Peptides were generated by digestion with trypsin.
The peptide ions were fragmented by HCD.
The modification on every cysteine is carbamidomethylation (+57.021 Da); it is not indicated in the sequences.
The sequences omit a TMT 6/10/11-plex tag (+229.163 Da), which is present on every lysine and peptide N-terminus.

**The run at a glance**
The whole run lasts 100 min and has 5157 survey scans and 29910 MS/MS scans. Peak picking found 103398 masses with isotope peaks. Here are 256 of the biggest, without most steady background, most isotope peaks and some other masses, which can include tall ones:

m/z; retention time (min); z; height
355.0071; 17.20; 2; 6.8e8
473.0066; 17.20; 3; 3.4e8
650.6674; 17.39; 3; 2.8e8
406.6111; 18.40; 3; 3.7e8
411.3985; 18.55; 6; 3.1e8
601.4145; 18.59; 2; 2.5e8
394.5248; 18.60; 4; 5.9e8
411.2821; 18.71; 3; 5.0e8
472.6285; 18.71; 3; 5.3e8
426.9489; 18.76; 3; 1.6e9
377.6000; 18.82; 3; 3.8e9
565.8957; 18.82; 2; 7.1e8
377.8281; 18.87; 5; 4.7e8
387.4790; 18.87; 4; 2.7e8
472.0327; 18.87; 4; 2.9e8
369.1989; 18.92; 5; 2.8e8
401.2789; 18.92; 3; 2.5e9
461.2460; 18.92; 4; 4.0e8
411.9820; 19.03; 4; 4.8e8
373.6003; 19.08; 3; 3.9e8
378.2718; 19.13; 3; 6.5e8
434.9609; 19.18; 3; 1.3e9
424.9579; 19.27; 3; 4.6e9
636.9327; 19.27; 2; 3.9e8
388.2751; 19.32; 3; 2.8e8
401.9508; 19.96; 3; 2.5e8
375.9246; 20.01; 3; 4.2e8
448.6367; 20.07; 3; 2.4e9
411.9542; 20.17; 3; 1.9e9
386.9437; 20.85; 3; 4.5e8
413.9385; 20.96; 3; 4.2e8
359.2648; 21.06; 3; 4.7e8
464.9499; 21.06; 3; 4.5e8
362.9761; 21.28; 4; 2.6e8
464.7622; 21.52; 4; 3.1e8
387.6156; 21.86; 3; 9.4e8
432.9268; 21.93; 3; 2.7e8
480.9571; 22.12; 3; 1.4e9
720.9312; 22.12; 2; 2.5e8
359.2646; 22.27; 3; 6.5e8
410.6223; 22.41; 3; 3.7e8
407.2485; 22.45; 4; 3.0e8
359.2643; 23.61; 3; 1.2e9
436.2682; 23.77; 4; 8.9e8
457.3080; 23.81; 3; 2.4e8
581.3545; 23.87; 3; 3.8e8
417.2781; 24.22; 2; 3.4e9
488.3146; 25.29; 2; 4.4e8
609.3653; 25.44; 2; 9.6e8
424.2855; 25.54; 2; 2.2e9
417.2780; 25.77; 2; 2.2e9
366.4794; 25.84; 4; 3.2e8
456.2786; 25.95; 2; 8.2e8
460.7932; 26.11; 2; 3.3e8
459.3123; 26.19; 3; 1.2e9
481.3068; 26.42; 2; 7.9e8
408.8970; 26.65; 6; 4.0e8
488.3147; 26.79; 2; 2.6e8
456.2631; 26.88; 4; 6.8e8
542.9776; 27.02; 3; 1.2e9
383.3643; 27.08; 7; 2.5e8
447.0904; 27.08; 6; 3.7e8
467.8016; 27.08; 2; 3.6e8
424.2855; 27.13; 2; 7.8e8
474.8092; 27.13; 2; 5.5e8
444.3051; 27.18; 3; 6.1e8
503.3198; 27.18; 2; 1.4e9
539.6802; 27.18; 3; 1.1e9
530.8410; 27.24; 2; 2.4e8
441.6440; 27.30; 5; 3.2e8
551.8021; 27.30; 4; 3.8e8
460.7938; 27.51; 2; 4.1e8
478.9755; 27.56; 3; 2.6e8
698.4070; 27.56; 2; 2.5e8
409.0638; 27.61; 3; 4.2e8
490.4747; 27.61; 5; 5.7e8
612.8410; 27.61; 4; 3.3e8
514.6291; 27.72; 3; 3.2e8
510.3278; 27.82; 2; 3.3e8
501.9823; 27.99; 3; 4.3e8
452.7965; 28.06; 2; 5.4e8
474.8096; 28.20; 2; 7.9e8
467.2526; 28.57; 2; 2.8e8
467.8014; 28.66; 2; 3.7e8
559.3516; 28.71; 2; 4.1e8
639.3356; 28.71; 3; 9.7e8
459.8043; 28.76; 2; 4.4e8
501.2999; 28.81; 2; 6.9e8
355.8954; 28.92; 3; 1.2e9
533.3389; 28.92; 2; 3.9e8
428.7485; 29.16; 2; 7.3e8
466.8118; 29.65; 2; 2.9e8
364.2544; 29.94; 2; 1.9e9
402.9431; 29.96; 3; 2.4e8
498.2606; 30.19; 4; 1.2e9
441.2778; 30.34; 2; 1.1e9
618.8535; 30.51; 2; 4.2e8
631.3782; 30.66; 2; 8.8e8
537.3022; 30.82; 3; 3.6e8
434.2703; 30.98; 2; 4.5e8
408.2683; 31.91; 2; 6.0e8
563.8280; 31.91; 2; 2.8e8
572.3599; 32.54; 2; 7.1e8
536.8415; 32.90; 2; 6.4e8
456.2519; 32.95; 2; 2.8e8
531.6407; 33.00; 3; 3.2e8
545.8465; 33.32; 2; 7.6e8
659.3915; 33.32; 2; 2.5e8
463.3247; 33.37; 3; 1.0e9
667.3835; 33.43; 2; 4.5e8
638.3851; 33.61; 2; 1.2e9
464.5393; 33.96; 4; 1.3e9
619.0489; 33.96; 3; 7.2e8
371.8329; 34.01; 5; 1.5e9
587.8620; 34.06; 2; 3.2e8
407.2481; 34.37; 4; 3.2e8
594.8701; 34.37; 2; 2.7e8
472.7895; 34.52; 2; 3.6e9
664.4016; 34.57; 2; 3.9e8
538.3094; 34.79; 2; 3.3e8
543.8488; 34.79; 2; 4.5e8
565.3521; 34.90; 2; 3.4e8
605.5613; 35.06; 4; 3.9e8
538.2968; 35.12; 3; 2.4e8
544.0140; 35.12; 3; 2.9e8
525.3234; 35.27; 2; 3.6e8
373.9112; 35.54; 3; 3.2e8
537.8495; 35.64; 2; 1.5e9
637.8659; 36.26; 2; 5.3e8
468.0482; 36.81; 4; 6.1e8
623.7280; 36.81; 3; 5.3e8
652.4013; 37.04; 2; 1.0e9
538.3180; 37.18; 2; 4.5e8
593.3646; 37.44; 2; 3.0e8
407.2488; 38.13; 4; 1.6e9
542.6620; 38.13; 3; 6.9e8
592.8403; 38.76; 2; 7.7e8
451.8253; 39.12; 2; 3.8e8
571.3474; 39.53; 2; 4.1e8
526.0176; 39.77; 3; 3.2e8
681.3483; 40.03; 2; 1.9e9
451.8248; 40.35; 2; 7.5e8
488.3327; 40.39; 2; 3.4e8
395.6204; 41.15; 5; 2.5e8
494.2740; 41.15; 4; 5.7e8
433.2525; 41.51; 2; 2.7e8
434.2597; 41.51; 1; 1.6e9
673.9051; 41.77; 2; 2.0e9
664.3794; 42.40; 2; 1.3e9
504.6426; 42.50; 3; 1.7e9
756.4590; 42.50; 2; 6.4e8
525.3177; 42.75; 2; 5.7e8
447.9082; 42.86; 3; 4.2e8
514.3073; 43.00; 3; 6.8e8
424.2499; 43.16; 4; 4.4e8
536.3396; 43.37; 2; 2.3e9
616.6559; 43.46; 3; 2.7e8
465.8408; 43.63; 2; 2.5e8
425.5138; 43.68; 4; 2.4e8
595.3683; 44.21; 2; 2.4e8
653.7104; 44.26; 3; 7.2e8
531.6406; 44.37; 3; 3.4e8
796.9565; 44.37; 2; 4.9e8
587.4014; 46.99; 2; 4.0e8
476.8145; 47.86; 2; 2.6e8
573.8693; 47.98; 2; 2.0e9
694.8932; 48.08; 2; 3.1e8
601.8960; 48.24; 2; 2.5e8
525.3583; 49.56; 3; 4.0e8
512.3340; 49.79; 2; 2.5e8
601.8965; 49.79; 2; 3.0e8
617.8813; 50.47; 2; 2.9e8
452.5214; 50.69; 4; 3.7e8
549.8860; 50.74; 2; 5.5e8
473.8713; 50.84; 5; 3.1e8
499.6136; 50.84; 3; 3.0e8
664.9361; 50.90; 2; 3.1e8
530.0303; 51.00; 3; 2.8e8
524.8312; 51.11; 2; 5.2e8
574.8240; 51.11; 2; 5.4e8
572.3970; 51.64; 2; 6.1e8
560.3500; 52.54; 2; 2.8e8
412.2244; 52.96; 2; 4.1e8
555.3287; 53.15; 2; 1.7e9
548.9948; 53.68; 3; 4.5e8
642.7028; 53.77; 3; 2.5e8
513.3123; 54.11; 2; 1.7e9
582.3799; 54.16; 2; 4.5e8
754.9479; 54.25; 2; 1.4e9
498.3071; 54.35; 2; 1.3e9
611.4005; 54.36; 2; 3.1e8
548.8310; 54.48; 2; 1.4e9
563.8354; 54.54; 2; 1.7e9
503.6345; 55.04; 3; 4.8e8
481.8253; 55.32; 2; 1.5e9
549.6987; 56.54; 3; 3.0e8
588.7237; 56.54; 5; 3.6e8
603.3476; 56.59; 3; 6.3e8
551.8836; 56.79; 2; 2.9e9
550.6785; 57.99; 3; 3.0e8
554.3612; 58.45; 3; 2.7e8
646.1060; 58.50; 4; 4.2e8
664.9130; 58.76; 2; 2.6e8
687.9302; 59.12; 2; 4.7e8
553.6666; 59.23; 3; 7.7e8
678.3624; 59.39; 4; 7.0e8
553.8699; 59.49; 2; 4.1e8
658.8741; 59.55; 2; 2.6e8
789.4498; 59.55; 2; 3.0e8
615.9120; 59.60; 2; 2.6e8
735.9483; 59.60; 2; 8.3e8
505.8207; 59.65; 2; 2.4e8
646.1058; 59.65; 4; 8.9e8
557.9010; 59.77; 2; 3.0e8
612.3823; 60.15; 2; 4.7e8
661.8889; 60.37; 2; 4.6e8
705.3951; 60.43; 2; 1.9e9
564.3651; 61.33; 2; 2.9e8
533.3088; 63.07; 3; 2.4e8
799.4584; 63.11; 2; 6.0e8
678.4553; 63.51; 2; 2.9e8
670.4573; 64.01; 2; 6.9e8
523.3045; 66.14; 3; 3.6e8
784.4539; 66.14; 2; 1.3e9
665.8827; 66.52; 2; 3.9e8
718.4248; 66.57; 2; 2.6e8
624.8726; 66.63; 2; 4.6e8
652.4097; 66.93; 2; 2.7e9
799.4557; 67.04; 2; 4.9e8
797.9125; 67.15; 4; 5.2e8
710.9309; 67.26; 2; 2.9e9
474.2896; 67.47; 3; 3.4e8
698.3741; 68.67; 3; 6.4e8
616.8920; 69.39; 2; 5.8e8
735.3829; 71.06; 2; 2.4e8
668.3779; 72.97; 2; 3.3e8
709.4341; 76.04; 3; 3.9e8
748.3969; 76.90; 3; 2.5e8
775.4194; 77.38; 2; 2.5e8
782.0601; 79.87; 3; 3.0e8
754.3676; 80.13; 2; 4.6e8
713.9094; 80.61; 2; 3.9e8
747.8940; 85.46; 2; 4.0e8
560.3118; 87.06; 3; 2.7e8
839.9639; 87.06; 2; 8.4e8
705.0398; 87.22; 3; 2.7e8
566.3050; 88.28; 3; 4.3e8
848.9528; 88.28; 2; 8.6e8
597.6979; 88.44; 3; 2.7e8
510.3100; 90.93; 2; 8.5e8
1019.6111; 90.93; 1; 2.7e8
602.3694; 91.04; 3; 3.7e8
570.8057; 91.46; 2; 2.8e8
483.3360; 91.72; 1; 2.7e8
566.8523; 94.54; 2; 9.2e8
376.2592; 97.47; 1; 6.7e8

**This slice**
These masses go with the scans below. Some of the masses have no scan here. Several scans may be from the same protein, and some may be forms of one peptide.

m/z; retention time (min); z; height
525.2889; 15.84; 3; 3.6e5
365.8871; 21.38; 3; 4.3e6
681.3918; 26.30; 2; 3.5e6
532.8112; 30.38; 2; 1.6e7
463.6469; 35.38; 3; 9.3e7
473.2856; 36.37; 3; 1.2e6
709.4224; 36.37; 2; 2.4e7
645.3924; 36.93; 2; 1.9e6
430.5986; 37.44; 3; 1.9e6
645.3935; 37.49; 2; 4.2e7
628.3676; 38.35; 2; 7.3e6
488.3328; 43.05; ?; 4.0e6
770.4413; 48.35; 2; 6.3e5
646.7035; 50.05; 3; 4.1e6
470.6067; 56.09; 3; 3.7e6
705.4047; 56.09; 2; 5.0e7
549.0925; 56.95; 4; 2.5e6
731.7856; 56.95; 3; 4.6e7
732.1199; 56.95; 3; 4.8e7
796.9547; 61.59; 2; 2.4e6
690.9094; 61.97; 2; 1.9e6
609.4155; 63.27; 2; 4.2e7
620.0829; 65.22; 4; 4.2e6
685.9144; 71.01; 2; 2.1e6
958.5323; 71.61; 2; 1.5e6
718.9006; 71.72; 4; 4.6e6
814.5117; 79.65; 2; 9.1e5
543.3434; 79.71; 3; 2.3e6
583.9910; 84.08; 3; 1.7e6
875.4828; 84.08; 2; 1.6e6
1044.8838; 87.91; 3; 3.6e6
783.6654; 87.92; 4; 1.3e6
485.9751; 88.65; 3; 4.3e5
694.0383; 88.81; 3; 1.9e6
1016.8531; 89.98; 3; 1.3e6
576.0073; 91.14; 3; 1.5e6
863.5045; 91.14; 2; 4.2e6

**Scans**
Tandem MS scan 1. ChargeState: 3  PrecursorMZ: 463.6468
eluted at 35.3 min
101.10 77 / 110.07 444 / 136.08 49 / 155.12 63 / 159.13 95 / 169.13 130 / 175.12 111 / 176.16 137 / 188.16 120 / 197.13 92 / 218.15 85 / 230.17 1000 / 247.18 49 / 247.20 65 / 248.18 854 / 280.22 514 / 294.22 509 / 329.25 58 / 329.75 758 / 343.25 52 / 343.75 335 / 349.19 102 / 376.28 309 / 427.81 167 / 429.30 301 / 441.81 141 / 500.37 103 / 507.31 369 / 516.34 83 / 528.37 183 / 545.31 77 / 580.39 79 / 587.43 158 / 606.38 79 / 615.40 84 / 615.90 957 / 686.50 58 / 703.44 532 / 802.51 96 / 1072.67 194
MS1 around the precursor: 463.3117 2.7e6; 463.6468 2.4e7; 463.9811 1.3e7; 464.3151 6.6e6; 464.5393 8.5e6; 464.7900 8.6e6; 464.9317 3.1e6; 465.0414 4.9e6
Matched peaks: no ion series assigned
Peptide candidates: none found

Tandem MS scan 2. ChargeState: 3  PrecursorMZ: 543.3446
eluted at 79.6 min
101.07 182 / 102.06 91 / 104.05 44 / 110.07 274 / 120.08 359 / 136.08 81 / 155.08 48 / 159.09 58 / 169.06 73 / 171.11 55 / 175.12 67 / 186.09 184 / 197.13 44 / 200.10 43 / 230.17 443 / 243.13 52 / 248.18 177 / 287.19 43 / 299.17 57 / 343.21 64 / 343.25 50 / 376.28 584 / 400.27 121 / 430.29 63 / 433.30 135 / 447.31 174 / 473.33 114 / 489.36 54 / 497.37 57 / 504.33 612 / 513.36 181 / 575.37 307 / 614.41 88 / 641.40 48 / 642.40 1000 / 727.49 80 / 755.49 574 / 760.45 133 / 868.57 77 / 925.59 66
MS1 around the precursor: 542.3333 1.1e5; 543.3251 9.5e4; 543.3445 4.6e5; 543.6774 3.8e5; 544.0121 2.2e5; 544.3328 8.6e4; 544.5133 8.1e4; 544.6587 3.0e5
Matched peaks:
376.28 y1+
447.31 y2+
504.33 y3+
575.37 y4+
760.45 y6+
287.19 b1+
400.27 b2+
513.36 b3+
642.40 b4+
755.49 b5+
868.57 b6+
925.59 b7+
430.29 y2-NH3+
614.41 a4+
727.49 a5+
171.11 int IG
186.09 int GQ
200.10 int QA
243.13 int LE
299.17 int IGQ
101.07 imm(Q)
102.06 imm(E)
230.17 whole tag
Peptide candidates:
* GLLEIIGQAGAK 99%

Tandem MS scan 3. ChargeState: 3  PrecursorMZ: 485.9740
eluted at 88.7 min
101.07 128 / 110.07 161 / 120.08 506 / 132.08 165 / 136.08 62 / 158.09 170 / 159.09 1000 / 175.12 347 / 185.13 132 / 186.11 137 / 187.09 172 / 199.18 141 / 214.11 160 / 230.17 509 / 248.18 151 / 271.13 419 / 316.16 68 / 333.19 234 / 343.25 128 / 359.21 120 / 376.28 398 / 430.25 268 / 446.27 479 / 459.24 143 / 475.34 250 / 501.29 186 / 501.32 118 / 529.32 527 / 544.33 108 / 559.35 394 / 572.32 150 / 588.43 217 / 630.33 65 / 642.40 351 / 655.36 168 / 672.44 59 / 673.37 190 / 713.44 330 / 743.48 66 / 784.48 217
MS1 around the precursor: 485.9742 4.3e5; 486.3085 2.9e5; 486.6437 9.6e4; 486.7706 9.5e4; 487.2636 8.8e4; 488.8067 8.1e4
Matched peaks:
175.12 y1+
333.19 y3+
446.27 y4+
559.35 y5+
672.44 y6+
743.48 y7+
359.21 b1+
430.25 b2+
529.32 b3+
642.40 b4+
713.44 b5+
784.48 b6+
158.09 y1-NH3+
316.16 y3-NH3+
501.32 a3+
230.17 whole tag
Peptide candidates:
* EAVIAALLLSAR 99%

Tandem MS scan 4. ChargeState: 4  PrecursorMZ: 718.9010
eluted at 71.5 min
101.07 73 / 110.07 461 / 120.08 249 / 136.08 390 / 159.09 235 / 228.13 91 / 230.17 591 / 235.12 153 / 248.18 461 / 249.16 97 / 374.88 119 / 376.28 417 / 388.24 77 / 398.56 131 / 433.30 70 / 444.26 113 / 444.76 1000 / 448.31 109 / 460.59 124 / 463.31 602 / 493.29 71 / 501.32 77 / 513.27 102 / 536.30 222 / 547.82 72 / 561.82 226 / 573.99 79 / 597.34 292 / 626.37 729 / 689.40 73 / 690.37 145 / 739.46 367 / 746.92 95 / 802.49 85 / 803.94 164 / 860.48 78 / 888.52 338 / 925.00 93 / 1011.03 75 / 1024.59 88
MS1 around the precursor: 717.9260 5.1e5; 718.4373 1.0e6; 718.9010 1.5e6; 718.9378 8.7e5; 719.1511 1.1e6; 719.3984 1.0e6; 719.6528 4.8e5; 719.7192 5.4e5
Matched peaks:
376.28 y1+
463.31 y2+
626.37 y3+
739.46 y4+
1024.59 y7+
888.52 b4+
444.76 b4++
493.29 b5++
561.82 b6++
374.88 b6+++
597.34 b7++
398.56 b7+++
690.37 b8++
460.59 b8+++
746.92 b9++
803.94 b10++
536.30 b10+++
860.48 b11++
573.99 b11+++
925.00 b12++
1011.03 b14++
228.13 int LN
235.12 int PH
110.07 imm(H)
136.08 imm(Y)
159.09 imm(W)
230.17 whole tag
Peptide candidates:
* GKEDPHAWLNLEN[+0.9840]GIIYSK 95%

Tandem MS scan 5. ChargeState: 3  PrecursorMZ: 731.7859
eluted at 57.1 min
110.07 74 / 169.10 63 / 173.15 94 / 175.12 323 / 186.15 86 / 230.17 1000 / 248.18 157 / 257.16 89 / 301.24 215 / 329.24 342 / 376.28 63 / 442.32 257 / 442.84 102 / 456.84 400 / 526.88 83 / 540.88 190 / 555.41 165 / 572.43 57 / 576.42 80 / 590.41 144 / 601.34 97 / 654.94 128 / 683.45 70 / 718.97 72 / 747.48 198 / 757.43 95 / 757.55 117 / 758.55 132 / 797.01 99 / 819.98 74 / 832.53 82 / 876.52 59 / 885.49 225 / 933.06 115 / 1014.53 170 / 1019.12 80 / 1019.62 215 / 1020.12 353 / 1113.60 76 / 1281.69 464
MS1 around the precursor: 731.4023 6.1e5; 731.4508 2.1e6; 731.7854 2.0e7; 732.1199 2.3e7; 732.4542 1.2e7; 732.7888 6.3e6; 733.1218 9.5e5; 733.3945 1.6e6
Matched peaks:
175.12 y1+
601.34 y7+
757.43 y9+
885.49 y11+
1014.53 y12+
1113.60 y13+
1281.69 y15+
819.98 y16++
876.52 y17++
933.06 y18++
329.24 b1+
442.32 b2+
555.41 b3+
456.84 b4++
540.88 b6++
590.41 b7++
654.94 b8++
683.45 b9++
718.97 b10++
747.48 b11++
797.01 b12++
832.53 b13++
257.16 y2-NH3+
301.24 a1+
169.10 int PA
230.17 whole tag
Peptide candidates:
* VLLKPAVEGAGVAAGGAVR 99%

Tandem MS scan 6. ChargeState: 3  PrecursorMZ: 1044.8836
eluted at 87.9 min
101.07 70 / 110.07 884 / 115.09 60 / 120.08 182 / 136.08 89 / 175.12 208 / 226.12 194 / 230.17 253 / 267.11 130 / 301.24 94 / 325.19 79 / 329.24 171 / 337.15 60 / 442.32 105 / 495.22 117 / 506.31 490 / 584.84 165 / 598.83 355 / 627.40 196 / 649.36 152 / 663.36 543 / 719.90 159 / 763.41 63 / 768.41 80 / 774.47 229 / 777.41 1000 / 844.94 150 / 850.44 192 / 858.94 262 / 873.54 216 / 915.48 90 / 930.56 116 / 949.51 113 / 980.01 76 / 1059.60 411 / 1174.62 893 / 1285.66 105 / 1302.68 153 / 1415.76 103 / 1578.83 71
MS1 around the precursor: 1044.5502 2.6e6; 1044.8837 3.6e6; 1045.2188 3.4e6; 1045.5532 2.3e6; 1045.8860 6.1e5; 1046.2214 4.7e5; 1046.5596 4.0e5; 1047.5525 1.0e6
Matched peaks:
175.12 y1+
506.31 y4+
763.41 y7+
850.44 y8+
949.51 y9+
1174.62 y11+
1302.68 y12+
1415.76 y13+
1578.83 y14+
329.24 b1+
442.32 b2+
627.40 b4+
774.47 b5+
873.54 b6+
930.56 b7+
1059.60 b8+
598.83 b9++
663.36 b10++
719.90 b11++
777.41 b12++
858.94 b13++
915.48 b14++
1285.66 y12-NH3+
768.41 b12-H2O++
301.24 a1+
226.12 int QP
267.11 int EH
325.19 int PQV
495.22 int HELD
101.07 imm(Q)
110.07 imm(H)
120.08 imm(F)
136.08 imm(Y)
230.17 whole tag
Peptide candidates:
* VLGQFVGEHELDYLQPQVSAADAFLR with an M+1 precursor 99%

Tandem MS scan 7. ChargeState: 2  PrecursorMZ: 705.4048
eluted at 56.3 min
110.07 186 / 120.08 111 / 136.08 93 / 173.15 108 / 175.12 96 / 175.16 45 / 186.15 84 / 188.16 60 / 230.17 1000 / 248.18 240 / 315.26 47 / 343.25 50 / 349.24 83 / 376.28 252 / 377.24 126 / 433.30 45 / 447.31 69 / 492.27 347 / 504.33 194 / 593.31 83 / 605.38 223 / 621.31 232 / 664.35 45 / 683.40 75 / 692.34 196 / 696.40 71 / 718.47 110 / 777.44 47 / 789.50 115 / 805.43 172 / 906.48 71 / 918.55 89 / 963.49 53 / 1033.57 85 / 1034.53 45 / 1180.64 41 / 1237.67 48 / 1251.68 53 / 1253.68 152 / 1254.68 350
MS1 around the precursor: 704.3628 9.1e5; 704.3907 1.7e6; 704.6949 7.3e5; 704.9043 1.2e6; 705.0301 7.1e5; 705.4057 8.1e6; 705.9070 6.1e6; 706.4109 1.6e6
Matched peaks:
376.28 y1+
447.31 y2+
504.33 y3+
605.38 y4+
718.47 y5+
789.50 y6+
918.55 y7+
1033.57 y8+
377.24 b1+
492.27 b2+
621.31 b3+
692.34 b4+
805.43 b5+
906.48 b6+
963.49 b7+
1034.53 b8+
349.24 a1+
593.31 a3+
664.35 a4+
777.44 a5+
696.40 precursor-H2O++
120.08 imm(F)
230.17 whole tag
Peptide candidates:
* FDEALTGAK 99%

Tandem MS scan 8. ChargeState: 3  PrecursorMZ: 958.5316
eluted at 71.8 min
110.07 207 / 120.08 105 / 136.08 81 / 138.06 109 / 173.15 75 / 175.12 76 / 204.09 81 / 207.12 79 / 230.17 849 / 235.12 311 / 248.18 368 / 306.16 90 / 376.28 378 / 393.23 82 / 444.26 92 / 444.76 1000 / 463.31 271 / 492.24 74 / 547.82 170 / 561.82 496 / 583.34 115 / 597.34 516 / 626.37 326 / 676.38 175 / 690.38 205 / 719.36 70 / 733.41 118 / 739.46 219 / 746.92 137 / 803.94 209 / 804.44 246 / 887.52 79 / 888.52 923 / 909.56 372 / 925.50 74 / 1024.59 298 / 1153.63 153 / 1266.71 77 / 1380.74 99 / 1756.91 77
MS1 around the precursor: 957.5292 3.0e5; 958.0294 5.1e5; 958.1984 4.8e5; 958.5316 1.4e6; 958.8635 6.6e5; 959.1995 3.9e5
Matched peaks:
376.28 y1+
463.31 y2+
626.37 y3+
739.46 y4+
909.56 y6+
1024.59 y7+
1153.63 y8+
1266.71 y9+
1380.74 y10+
888.52 b4+
444.76 b4++
561.82 b6++
597.34 b7++
690.38 b8++
746.92 b9++
803.94 b10++
207.12 int PH-CO
235.12 int PH
306.16 int PHA
492.24 int PHAW
719.36 int PHAWLN
110.07 imm(H)
136.08 imm(Y)
230.17 whole tag
804.44 b10++ M+1
Peptide candidates:
* GKEDPHAWLNLEN[+0.9840]GIIYSK with an M+1 precursor 90%

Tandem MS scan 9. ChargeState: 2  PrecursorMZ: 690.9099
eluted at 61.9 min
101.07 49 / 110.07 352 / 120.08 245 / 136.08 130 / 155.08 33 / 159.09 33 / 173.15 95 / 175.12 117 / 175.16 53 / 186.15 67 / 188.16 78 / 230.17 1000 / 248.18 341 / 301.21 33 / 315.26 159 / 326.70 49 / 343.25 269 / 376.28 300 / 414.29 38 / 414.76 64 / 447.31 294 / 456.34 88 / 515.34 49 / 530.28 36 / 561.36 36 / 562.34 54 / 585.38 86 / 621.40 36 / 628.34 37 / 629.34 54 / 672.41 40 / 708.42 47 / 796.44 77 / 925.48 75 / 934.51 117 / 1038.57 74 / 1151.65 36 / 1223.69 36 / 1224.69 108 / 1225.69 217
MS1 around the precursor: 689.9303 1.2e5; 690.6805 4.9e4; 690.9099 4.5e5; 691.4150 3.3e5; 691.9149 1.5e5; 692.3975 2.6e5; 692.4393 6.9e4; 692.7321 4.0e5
Matched peaks:
376.28 y1+
447.31 y2+
562.34 y3+
796.44 y5+
925.48 y6+
1038.57 y7+
343.25 b1+
456.34 b2+
585.38 b3+
672.41 b4+
934.51 b6+
315.26 a1+
120.08 imm(F)
230.17 whole tag
Peptide candidates:
* LIESFDAK 99%

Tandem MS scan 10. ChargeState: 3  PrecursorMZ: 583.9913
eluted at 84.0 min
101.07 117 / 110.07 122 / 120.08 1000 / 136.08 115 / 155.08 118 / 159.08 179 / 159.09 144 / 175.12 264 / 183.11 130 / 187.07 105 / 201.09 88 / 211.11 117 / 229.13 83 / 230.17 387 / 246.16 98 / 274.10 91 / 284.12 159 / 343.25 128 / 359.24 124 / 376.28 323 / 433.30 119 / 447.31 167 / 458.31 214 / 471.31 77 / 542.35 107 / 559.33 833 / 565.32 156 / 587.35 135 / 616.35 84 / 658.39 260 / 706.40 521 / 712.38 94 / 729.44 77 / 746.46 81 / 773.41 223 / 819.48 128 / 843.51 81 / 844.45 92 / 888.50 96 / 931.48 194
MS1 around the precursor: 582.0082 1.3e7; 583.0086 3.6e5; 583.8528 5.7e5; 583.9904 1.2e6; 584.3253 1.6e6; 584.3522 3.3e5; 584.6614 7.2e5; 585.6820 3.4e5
Matched peaks:
175.12 y1+
246.16 y2+
359.24 y3+
458.31 y4+
587.35 y5+
658.39 y6+
773.41 y7+
844.45 y8+
931.48 y9+
343.25 b1+
559.33 b3+
706.40 b4+
819.48 b5+
229.13 y2-NH3+
888.50 b6-H2O+
159.08 int SA
187.07 int AD
201.09 int AE
274.10 int SAD
120.08 imm(F)
230.17 whole tag
Peptide candidates:
* ITDFLSADAEVIAR 99%

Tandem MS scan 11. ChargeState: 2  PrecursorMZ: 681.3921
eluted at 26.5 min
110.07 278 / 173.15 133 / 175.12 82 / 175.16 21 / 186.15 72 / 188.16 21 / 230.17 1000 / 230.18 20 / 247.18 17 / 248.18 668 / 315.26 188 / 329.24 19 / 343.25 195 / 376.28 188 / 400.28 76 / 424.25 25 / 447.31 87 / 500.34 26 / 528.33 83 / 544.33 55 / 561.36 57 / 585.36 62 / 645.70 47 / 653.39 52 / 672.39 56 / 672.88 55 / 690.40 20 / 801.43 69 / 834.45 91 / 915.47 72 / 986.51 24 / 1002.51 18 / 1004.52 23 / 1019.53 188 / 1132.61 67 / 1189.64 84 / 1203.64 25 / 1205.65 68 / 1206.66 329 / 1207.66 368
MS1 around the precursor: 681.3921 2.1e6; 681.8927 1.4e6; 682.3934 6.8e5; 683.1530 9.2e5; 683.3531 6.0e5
Matched peaks:
376.28 y1+
447.31 y2+
561.36 y3+
690.40 y4+
834.45 y6+
1019.53 y8+
343.25 b1+
400.28 b2+
528.33 b3+
585.36 b4+
672.39 b5+
801.43 b6+
915.47 b7+
986.51 b8+
544.33 y3-NH3+
1002.51 y8-NH3+
315.26 a1+
500.34 a3+
672.88 precursor-NH3++
230.17 whole tag
Peptide candidates:
* IGQGSENAK 99%

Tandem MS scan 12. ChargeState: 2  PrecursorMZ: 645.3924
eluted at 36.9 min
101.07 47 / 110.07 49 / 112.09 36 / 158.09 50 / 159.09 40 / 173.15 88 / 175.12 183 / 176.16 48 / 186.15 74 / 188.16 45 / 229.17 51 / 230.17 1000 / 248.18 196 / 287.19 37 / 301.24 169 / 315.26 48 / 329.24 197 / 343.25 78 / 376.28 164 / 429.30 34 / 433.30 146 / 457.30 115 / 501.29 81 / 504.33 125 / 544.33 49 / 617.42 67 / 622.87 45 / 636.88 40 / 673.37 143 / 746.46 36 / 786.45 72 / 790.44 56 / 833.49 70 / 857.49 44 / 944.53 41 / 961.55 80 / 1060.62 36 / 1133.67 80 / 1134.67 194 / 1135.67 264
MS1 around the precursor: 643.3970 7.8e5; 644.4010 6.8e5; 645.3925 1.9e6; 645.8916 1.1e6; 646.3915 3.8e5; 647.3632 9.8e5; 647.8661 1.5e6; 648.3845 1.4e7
Matched peaks:
376.28 y1+
433.30 y2+
504.33 y3+
617.42 y4+
746.46 y5+
833.49 y6+
961.55 y7+
329.24 b1+
457.30 b2+
544.33 b3+
673.37 b4+
786.45 b5+
857.49 b6+
944.53 y7-NH3+
301.24 a1+
429.30 a2+
636.88 precursor-NH3++
101.07 imm(Q)
230.17 whole tag
Peptide candidates:
* VQSEIAGK 99%

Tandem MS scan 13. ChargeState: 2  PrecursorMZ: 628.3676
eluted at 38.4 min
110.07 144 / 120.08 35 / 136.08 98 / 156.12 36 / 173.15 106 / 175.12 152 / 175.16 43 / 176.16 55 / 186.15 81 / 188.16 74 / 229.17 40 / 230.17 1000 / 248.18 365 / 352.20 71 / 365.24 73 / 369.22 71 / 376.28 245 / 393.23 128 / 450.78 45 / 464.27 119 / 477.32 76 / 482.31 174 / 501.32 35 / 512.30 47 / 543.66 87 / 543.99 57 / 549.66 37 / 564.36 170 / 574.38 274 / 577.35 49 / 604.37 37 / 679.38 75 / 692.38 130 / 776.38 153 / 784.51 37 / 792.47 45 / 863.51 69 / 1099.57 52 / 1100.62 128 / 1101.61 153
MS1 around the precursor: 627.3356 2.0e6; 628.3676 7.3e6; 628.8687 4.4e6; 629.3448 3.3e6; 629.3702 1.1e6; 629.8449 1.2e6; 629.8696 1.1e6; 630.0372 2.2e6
Matched peaks:
376.28 y1+
477.32 y2+
564.36 y3+
679.38 y4+
792.47 y5+
863.51 y6+
393.23 b1+
464.27 b2+
577.35 b3+
692.38 b4+
365.24 a1+
136.08 imm(Y)
230.17 whole tag
Peptide candidates:
* YAIDSTK 99%
Further peaks fit a co-eluting peptide: TAVCDIPPR, charge 2, m/z 629.34; its peaks: y1+ 175.12, y3+ 369.22, y4+ 482.31, b3+ 501.32, b5+ 776.38

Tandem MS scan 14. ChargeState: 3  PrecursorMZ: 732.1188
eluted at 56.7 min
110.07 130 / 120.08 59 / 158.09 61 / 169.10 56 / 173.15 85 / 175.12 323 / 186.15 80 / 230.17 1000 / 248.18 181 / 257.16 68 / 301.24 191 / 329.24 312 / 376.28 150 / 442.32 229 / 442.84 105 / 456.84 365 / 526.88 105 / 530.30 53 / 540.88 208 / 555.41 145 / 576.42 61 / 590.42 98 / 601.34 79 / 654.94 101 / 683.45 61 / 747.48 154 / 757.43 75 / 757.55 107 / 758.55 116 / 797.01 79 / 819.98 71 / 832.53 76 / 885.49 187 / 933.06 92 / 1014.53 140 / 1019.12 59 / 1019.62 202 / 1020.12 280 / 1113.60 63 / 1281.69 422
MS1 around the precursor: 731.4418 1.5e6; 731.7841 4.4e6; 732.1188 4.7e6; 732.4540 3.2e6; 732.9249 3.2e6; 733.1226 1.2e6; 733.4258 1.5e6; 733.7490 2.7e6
Matched peaks:
175.12 y1+
530.30 y6+
601.34 y7+
757.43 y9+
885.49 y11+
1014.53 y12+
1113.60 y13+
1281.69 y15+
819.98 y16++
933.06 y18++
329.24 b1+
442.32 b2+
555.41 b3+
456.84 b4++
540.88 b6++
590.42 b7++
654.94 b8++
683.45 b9++
747.48 b11++
797.01 b12++
832.53 b13++
158.09 y1-NH3+
257.16 y2-NH3+
301.24 a1+
169.10 int PA
230.17 whole tag
Peptide candidates:
* VLLKPAVEGAGVAAGGAVR with an M+1 precursor 99%

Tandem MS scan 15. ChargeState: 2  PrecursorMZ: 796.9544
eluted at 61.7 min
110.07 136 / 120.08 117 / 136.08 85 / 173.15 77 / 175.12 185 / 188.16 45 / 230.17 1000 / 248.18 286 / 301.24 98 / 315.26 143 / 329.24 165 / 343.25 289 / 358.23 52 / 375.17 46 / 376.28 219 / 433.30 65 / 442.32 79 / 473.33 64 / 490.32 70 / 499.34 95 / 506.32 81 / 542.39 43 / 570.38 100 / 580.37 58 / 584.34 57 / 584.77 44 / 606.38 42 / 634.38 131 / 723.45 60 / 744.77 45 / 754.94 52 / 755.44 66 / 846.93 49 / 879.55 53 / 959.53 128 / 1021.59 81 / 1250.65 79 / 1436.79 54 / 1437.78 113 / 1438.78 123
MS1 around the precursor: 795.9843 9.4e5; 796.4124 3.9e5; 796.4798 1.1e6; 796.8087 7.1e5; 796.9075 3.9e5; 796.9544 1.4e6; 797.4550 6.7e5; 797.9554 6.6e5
Matched peaks:
175.12 y1+
959.53 y8+
1250.65 y10+
343.25 b1+
506.32 b2+
634.38 b3+
315.26 a1+
606.38 a3+
375.17 int PYN
136.08 imm(Y)
230.17 whole tag
Peptide candidates:
* LYQPYNPSILR 65%
* another sequence or form 35%

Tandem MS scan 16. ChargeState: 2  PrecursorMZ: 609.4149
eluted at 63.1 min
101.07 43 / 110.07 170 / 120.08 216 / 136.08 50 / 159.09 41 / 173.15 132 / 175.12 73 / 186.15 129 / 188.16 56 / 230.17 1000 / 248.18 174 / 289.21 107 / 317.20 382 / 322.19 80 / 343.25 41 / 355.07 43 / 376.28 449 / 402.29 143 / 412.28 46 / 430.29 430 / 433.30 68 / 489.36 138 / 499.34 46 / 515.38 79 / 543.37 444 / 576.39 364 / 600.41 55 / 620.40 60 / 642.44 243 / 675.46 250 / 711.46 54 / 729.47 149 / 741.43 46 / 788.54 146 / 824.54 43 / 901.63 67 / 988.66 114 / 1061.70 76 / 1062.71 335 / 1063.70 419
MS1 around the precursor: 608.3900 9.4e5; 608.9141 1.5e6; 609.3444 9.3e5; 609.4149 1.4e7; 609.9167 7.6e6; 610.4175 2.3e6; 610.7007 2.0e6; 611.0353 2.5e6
Matched peaks:
376.28 y1+
489.36 y2+
576.39 y3+
675.46 y4+
788.54 y5+
901.63 y6+
317.20 b1+
430.29 b2+
543.37 b3+
642.44 b4+
729.47 b5+
412.28 b2-H2O+
711.46 b5-H2O+
824.54 b6-H2O+
289.21 a1+
402.29 a2+
515.38 a3+
600.41 precursor-H2O++
230.17 whole tag
Peptide candidates:
* SLLVSLK 99%

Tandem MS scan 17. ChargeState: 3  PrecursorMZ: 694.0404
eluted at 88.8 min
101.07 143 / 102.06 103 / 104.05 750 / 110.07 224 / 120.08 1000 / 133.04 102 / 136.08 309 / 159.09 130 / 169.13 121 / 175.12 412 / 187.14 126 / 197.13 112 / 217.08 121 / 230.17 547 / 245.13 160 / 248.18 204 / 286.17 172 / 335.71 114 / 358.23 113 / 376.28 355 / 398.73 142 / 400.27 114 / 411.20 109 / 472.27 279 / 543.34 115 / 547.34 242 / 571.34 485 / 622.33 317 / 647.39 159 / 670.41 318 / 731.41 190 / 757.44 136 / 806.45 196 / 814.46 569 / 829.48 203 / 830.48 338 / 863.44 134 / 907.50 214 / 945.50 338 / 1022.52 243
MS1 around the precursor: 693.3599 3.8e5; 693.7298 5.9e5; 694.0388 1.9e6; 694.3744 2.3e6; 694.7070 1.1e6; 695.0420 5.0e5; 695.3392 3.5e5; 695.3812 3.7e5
Matched peaks:
175.12 y1+
622.33 y5+
806.45 y7+
907.50 y8+
1022.52 y9+
358.23 b1+
472.27 b2+
571.34 b3+
670.41 b4+
757.44 b5+
814.46 b6+
945.50 b7+
543.34 a3+
217.08 int DT
286.17 int VVS
101.07 imm(Q)
104.05 imm(M)
136.08 imm(Y)
230.17 whole tag
Peptide candidates:
* QNVVSGMLDTIAYNVAR 99%

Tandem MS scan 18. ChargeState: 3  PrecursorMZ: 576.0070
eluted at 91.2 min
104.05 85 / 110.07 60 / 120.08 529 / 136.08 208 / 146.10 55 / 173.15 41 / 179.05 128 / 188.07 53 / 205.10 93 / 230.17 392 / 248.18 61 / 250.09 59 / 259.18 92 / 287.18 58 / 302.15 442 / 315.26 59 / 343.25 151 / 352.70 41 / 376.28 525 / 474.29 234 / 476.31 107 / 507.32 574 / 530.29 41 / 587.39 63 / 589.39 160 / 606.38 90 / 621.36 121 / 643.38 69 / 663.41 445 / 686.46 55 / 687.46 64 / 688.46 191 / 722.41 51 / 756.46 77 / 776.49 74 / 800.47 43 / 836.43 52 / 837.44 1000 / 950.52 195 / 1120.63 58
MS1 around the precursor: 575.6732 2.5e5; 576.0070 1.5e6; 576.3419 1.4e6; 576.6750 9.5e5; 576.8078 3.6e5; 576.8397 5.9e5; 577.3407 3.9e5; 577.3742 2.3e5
Matched peaks:
376.28 y1+
507.32 y2+
606.38 y3+
663.41 y4+
776.49 y5+
343.25 b1+
474.29 b2+
621.36 b3+
722.41 b4+
837.44 b5+
950.52 b6+
1120.63 b8+
315.26 a1+
104.05 imm(M)
120.08 imm(F)
230.17 whole tag
Peptide candidates:
* LMFTDILGVMK 99%

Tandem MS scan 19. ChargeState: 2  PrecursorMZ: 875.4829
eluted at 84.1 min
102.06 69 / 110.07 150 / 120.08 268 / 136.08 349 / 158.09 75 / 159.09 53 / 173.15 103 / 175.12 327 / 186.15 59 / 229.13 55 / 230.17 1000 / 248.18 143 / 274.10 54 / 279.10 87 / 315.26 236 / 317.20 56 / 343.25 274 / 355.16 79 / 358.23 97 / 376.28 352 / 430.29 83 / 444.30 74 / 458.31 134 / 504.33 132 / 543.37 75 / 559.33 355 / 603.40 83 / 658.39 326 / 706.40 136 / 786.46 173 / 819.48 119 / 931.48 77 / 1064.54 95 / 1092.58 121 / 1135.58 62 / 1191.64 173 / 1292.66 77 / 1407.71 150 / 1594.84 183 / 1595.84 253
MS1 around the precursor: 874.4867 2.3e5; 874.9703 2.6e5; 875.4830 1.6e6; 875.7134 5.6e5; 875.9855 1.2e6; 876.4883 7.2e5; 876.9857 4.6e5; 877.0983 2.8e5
Same neutral mass as scan 10, at another charge and at about the same time. The peaks in common include that scan's b1+, b3+, b4+, b5+, y1+, y4+, y6+ and y9+.
Matched peaks:
175.12 y1+
458.31 y4+
658.39 y6+
931.48 y9+
1191.64 y11+
1407.71 y13+
343.25 b1+
444.30 b2+
559.33 b3+
706.40 b4+
819.48 b5+
1092.58 b8+
1292.66 b10+
158.09 y1-NH3+
229.13 y2-NH3+
315.26 a1+
274.10 int SAD
102.06 imm(E)
120.08 imm(F)
230.17 whole tag
Peptide candidates:
* ITDFLSADAEVIAR 99%

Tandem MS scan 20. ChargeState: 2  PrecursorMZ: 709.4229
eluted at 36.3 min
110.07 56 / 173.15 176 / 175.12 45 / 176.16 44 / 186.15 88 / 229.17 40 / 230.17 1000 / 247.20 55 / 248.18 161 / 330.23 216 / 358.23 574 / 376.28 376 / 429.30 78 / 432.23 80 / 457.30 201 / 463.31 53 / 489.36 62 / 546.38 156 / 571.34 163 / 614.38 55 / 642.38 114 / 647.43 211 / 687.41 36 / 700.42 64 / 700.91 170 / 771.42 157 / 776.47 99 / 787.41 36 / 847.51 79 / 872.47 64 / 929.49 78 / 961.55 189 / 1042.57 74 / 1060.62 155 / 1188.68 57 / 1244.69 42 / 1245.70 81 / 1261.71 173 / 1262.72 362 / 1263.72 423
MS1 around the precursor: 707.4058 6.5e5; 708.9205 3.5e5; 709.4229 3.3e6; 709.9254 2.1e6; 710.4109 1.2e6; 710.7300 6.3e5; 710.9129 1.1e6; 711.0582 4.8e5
Matched peaks:
376.28 y1+
489.36 y2+
546.38 y3+
647.43 y4+
776.47 y5+
847.51 y6+
961.55 y7+
1060.62 y8+
358.23 b1+
457.30 b2+
571.34 b3+
642.38 b4+
771.42 b5+
872.47 b6+
929.49 b7+
1042.57 b8+
330.23 a1+
429.30 a2+
614.38 a4+
700.42 precursor-H2O++
700.91 precursor-NH3++
230.17 whole tag
Peptide candidates:
* QVNAETGLK 99%

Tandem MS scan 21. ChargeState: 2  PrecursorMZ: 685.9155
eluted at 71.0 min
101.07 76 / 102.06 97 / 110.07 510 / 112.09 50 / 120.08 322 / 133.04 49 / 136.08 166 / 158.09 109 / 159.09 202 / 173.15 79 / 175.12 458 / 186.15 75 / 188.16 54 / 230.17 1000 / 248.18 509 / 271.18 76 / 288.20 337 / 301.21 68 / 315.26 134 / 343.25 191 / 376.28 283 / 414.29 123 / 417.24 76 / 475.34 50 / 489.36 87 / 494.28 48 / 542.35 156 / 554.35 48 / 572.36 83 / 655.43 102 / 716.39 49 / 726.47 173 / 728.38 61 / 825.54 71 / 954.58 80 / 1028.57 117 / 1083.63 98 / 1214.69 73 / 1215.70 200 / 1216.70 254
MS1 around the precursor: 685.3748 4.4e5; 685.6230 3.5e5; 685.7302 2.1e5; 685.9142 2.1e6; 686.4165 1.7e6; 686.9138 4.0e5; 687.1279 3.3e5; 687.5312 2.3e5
Matched peaks:
175.12 y1+
288.20 y2+
417.24 y3+
716.39 y6+
1028.57 y9+
343.25 b1+
414.29 b2+
542.35 b3+
655.43 b4+
726.47 b5+
825.54 b6+
954.58 b7+
1083.63 b8+
158.09 y1-NH3+
271.18 y2-NH3+
315.26 a1+
101.07 imm(Q)
102.06 imm(E)
112.09 imm(R-NH3)
230.17 whole tag
Peptide candidates:
* LAQLAVEELR 99%

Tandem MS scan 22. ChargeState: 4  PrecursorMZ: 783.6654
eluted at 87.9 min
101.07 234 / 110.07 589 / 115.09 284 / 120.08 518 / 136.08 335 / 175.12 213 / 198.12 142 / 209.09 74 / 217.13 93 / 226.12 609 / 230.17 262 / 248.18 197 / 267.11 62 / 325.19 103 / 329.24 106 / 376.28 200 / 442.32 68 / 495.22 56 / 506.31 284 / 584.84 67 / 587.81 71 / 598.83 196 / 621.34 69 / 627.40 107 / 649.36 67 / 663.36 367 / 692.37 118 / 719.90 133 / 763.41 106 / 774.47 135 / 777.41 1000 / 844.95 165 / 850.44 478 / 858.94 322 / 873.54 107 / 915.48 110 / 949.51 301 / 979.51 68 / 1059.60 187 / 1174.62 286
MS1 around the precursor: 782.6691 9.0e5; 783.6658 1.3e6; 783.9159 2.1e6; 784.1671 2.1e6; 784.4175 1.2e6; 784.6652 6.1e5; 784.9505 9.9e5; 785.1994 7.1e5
Matched peaks:
175.12 y1+
506.31 y4+
621.34 y5+
692.37 y6+
763.41 y7+
850.44 y8+
949.51 y9+
1174.62 y11+
587.81 y11++
329.24 b1+
442.32 b2+
627.40 b4+
774.47 b5+
873.54 b6+
1059.60 b8+
598.83 b9++
663.36 b10++
719.90 b11++
777.41 b12++
858.94 b13++
915.48 b14++
979.51 b15++
198.12 int QP-CO
226.12 int QP
267.11 int EH
325.19 int PQV
495.22 int HELD
101.07 imm(Q)
110.07 imm(H)
120.08 imm(F)
136.08 imm(Y)
230.17 whole tag
Peptide candidates:
* VLGQFVGEHELDYLQPQVSAADAFLR 99%

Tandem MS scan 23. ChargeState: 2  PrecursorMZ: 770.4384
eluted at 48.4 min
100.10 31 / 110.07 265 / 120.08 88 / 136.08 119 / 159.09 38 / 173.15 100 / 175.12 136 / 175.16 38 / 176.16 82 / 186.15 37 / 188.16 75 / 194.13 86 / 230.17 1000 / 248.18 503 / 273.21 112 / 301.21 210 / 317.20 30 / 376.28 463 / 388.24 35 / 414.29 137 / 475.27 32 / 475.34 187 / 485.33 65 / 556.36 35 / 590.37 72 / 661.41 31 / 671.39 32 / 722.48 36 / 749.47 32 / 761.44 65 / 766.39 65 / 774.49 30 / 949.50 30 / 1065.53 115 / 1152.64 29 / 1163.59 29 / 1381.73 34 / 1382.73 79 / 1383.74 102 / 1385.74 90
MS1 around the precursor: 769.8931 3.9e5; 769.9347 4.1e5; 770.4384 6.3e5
Matched peaks:
376.28 y1+
475.34 y2+
590.37 y3+
661.41 y4+
774.49 y5+
1152.64 y8+
317.20 b1+
388.24 b2+
475.27 b3+
766.39 b5+
1065.53 b8+
761.44 precursor-H2O++
136.08 imm(Y)
230.17 whole tag
Peptide candidates:
* SASYQLADVK 99%

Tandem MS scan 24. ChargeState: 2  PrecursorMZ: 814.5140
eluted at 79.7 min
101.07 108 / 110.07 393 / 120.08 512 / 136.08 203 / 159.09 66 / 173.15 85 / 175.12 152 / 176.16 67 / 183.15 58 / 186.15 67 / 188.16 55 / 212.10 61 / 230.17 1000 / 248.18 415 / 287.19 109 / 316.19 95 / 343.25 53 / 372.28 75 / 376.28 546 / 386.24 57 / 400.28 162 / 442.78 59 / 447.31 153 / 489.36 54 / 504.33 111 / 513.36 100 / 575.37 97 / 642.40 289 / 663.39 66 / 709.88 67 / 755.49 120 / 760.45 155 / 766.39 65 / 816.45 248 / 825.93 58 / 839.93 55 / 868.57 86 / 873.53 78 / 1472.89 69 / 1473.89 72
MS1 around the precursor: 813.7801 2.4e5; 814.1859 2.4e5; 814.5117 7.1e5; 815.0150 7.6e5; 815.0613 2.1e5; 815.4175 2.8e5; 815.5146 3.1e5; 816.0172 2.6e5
The same neutral mass as scan 2, at another charge and at about the same time. The peaks in common include scan 2's b4+, b5+, b6+, y1+, y2+, y3+, y4+ and y6+.
Matched peaks:
376.28 y1+
447.31 y2+
504.33 y3+
575.37 y4+
760.45 y6+
873.53 y7+
287.19 b1+
400.28 b2+
513.36 b3+
642.40 b4+
755.49 b5+
868.57 b6+
372.28 a2+
101.07 imm(Q)
230.17 whole tag
Peptide candidates:
* GLLEIIGQAGAK 99%

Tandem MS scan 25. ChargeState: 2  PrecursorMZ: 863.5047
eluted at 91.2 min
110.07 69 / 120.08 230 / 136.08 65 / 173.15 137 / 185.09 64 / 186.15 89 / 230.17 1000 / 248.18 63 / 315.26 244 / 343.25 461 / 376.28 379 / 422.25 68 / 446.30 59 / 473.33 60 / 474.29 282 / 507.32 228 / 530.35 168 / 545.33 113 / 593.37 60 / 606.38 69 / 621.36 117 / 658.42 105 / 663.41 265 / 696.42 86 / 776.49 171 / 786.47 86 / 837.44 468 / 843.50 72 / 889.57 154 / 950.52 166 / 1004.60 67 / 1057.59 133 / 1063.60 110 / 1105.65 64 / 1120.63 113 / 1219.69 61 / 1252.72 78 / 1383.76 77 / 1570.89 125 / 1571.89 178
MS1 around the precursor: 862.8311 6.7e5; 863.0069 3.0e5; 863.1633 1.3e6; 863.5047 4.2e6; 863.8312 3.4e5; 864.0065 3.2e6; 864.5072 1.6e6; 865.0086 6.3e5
Same neutral mass as scan 18, in a different charge state and at about the same time. The peaks in common include that scan's b5+, b6+, b8+, y1+, y2+, y3+, y4+ and y5+.
Matched peaks:
376.28 y1+
507.32 y2+
606.38 y3+
663.41 y4+
776.49 y5+
889.57 y6+
1004.60 y7+
1105.65 y8+
1252.72 y9+
1383.76 y10+
343.25 b1+
474.29 b2+
621.36 b3+
837.44 b5+
950.52 b6+
1063.60 b7+
1120.63 b8+
1219.69 b9+
315.26 a1+
446.30 a2+
593.37 a3+
120.08 imm(F)
230.17 whole tag
Peptide candidates:
* LMFTDILGVMK 99%

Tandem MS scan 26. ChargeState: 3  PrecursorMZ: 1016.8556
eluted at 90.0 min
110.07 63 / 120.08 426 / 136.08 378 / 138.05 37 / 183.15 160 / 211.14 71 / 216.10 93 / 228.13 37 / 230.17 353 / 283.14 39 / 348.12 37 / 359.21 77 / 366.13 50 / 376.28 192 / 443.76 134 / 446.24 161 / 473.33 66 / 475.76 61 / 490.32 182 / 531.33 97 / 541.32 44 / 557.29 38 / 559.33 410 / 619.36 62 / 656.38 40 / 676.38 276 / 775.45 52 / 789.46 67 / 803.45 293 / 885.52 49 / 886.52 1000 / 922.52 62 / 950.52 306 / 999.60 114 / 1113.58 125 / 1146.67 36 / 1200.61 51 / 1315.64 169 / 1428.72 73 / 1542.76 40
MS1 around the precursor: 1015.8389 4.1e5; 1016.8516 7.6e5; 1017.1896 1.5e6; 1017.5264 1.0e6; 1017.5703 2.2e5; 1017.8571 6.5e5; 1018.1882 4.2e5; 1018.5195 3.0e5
Matched peaks:
376.28 y1+
490.32 y2+
619.36 y3+
676.38 y4+
789.46 y5+
886.52 y6+
443.76 y6++
999.60 y7+
1146.67 y8+
359.21 b1+
446.24 b2+
559.33 b3+
656.38 b4+
803.45 b5+
950.52 b6+
1113.58 b7+
1200.61 b8+
1315.64 b9+
1428.72 b10+
1542.76 b11+
541.32 b3-H2O+
531.33 a3+
775.45 a5+
922.52 a6+
183.15 int LP-CO
211.14 int LP
216.10 int NT
228.13 int LN
348.12 int YSD-H2O
366.13 int YSD
120.08 imm(F)
136.08 imm(Y)
230.17 whole tag
Peptide candidates:
* ESLPFFYSDLNTDGSFIPLGENK 99%

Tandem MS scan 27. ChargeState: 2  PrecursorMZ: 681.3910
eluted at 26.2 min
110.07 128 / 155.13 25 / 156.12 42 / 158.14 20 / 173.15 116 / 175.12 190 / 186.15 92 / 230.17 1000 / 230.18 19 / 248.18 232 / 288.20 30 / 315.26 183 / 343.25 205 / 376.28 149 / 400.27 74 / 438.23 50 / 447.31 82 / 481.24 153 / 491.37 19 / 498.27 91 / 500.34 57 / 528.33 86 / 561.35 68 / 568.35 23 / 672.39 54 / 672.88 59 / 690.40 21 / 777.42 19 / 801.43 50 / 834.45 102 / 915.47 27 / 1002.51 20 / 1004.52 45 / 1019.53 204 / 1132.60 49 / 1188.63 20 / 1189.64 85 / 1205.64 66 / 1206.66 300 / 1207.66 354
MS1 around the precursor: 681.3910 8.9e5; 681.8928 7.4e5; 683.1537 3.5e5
The same precursor as scan 11 and at about the same time. Recurring here: that scan's b6+, b7+, y1+, y2+, y3+, y4+, y6+ and y8+.
Matched peaks:
376.28 y1+
447.31 y2+
561.35 y3+
690.40 y4+
777.42 y5+
834.45 y6+
1019.53 y8+
343.25 b1+
400.27 b2+
528.33 b3+
672.39 b5+
801.43 b6+
915.47 b7+
1002.51 y8-NH3+
315.26 a1+
500.34 a3+
672.88 precursor-NH3++
230.17 whole tag
Peptide candidates:
* IGQGSENAK 99%

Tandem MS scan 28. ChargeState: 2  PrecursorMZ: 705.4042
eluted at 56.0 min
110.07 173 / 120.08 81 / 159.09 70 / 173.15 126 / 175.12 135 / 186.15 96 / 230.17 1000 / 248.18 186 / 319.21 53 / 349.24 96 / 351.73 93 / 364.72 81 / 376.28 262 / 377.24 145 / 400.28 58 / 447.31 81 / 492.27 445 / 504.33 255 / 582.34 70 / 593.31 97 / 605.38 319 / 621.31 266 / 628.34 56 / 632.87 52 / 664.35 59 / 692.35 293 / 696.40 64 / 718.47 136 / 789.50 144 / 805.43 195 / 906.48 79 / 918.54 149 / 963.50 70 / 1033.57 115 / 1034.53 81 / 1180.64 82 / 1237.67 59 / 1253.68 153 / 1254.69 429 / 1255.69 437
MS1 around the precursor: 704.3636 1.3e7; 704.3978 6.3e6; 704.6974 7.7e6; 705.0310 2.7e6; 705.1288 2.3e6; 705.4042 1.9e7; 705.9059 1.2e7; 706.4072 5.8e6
Same precursor as scan 7 and at about the same time. The peaks in common include that scan's y1+, y2+, y3+, y4+, y5+, y6+, y7+ and y8+.
Matched peaks:
376.28 y1+
447.31 y2+
504.33 y3+
605.38 y4+
718.47 y5+
789.50 y6+
918.54 y7+
1033.57 y8+
377.24 b1+
492.27 b2+
621.31 b3+
692.35 b4+
805.43 b5+
906.48 b6+
963.50 b7+
1034.53 b8+
349.24 a1+
593.31 a3+
664.35 a4+
696.40 precursor-H2O++
120.08 imm(F)
230.17 whole tag
Peptide candidates:
* FDEALTGAK 99%

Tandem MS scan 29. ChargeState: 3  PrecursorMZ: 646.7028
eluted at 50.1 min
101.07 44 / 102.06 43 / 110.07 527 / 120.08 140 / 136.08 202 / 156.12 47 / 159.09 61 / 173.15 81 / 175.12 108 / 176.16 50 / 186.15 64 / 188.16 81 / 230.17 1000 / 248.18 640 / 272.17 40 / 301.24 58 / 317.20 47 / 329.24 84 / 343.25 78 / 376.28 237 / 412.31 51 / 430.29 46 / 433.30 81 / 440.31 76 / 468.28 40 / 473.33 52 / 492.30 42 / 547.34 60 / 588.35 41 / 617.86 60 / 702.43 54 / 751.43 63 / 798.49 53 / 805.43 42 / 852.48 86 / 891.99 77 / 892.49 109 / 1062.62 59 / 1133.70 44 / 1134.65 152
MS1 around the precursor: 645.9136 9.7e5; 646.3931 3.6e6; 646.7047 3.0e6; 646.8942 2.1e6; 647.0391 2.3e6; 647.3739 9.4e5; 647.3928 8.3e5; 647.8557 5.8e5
Matched peaks:
376.28 y1+
433.30 y2+
617.86 y6++
805.43 y9++
329.24 b1+
492.30 b2+
301.24 a1+
102.06 imm(E)
136.08 imm(Y)
159.09 imm(W)
230.17 whole tag
Peptide candidates:
* VYPDKEWEGK 75%
* another sequence or form 25%

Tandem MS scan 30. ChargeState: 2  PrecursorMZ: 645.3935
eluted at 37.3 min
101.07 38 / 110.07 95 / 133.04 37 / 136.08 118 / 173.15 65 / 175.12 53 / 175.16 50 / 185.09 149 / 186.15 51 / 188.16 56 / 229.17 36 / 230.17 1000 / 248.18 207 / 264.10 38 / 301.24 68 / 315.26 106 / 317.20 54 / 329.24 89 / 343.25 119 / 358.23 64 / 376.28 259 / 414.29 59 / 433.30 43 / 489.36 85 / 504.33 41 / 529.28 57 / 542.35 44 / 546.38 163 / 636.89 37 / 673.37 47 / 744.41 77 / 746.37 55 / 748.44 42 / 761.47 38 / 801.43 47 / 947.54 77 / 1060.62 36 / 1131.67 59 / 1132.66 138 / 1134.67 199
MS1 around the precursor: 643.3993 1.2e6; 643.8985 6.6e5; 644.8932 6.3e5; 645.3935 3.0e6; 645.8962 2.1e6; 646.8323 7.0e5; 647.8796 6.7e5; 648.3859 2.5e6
The same precursor as scan 12 and at about the same time. Shared peaks include scan 12's b1+, b4+, y1+, y2+ and y3+.
Matched peaks:
376.28 y1+
433.30 y2+
504.33 y3+
329.24 b1+
673.37 b4+
301.24 a1+
636.89 precursor-NH3++
101.07 imm(Q)
230.17 whole tag
Peptide candidates:
* VQSEIAGK 90%

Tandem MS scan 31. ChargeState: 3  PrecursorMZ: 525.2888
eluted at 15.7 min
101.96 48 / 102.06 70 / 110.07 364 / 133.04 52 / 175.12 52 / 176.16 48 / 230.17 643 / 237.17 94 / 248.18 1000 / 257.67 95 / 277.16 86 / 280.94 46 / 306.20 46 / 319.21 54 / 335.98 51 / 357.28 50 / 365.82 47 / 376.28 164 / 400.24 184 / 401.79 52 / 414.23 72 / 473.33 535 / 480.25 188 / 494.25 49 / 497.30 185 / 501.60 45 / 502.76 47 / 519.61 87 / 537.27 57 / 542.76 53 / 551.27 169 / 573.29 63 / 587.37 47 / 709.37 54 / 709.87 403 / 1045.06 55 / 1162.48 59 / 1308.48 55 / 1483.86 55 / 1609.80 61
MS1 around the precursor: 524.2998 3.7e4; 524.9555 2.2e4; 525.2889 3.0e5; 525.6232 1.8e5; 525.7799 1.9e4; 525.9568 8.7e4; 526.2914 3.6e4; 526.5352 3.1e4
Matched peaks:
376.28 y1+
473.33 y2+
237.17 y2++
587.37 y3+
257.67 b2++
306.20 b3++
414.23 b5++
494.25 b6++
551.27 b7++
497.30 b2-NH3+
542.76 b7-NH3++
519.61 precursor-NH3+++
102.06 imm(E)
133.04 imm(C(cam))
230.17 whole tag
Peptide candidates:
* RQPSECNPK 90%

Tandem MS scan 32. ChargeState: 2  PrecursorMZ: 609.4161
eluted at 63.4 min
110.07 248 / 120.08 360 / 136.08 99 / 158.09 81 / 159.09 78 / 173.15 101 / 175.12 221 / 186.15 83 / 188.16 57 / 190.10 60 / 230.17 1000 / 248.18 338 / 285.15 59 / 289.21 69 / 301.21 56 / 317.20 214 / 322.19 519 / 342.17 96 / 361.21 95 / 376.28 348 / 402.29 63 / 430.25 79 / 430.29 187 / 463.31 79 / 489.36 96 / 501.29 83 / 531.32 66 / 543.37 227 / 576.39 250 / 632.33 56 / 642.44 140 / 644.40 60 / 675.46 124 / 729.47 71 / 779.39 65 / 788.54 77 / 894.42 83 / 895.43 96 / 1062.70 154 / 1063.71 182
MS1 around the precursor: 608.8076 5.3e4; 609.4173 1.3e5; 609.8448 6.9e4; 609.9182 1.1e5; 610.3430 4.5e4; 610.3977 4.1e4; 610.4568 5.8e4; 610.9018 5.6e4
The same precursor as scan 16 and at about the same time. Shared peaks include scan 16's b3+, b4+, b5+, y1+, y2+, y3+, y4+ and y5+.
Matched peaks:
376.28 y1+
489.36 y2+
576.39 y3+
675.46 y4+
788.54 y5+
317.20 b1+
430.29 b2+
543.37 b3+
642.44 b4+
729.47 b5+
289.21 a1+
402.29 a2+
230.17 whole tag
Peptide candidates:
* SLLVSLK 99%

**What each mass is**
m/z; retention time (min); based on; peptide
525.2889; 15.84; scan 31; RQPSECNPK
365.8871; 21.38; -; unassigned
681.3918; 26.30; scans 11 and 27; IGQGSENAK
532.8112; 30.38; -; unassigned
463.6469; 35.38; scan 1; unassigned
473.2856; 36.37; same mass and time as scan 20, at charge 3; QVNAETGLK
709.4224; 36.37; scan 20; QVNAETGLK
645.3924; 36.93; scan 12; VQSEIAGK
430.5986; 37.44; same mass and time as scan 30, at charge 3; VQSEIAGK
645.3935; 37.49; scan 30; VQSEIAGK
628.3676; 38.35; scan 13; YAIDSTK
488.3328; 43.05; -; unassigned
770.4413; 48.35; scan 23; SASYQLADVK
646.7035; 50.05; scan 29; VYPDKEWEGK (uncertain)
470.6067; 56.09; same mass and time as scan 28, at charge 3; FDEALTGAK
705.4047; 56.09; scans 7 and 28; FDEALTGAK
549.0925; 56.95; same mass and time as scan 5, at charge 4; VLLKPAVEGAGVAAGGAVR
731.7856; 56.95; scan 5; VLLKPAVEGAGVAAGGAVR
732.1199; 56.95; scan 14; VLLKPAVEGAGVAAGGAVR with an M+1 precursor
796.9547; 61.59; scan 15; LYQPYNPSILR (uncertain)
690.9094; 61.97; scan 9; LIESFDAK
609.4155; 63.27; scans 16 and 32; SLLVSLK
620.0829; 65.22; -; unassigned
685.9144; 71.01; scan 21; LAQLAVEELR
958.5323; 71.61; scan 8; GKEDPHAWLNLEN[+0.9840]GIIYSK with an M+1 precursor
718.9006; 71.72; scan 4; GKEDPHAWLNLEN[+0.9840]GIIYSK
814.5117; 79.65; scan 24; GLLEIIGQAGAK
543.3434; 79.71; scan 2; GLLEIIGQAGAK
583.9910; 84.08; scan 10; ITDFLSADAEVIAR
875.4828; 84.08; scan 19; ITDFLSADAEVIAR
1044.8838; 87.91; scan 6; VLGQFVGEHELDYLQPQVSAADAFLR with an M+1 precursor
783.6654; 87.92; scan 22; VLGQFVGEHELDYLQPQVSAADAFLR
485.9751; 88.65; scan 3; EAVIAALLLSAR
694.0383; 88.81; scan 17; QNVVSGMLDTIAYNVAR
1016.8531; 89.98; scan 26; ESLPFFYSDLNTDGSFIPLGENK
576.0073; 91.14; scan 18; LMFTDILGVMK
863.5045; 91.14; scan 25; LMFTDILGVMK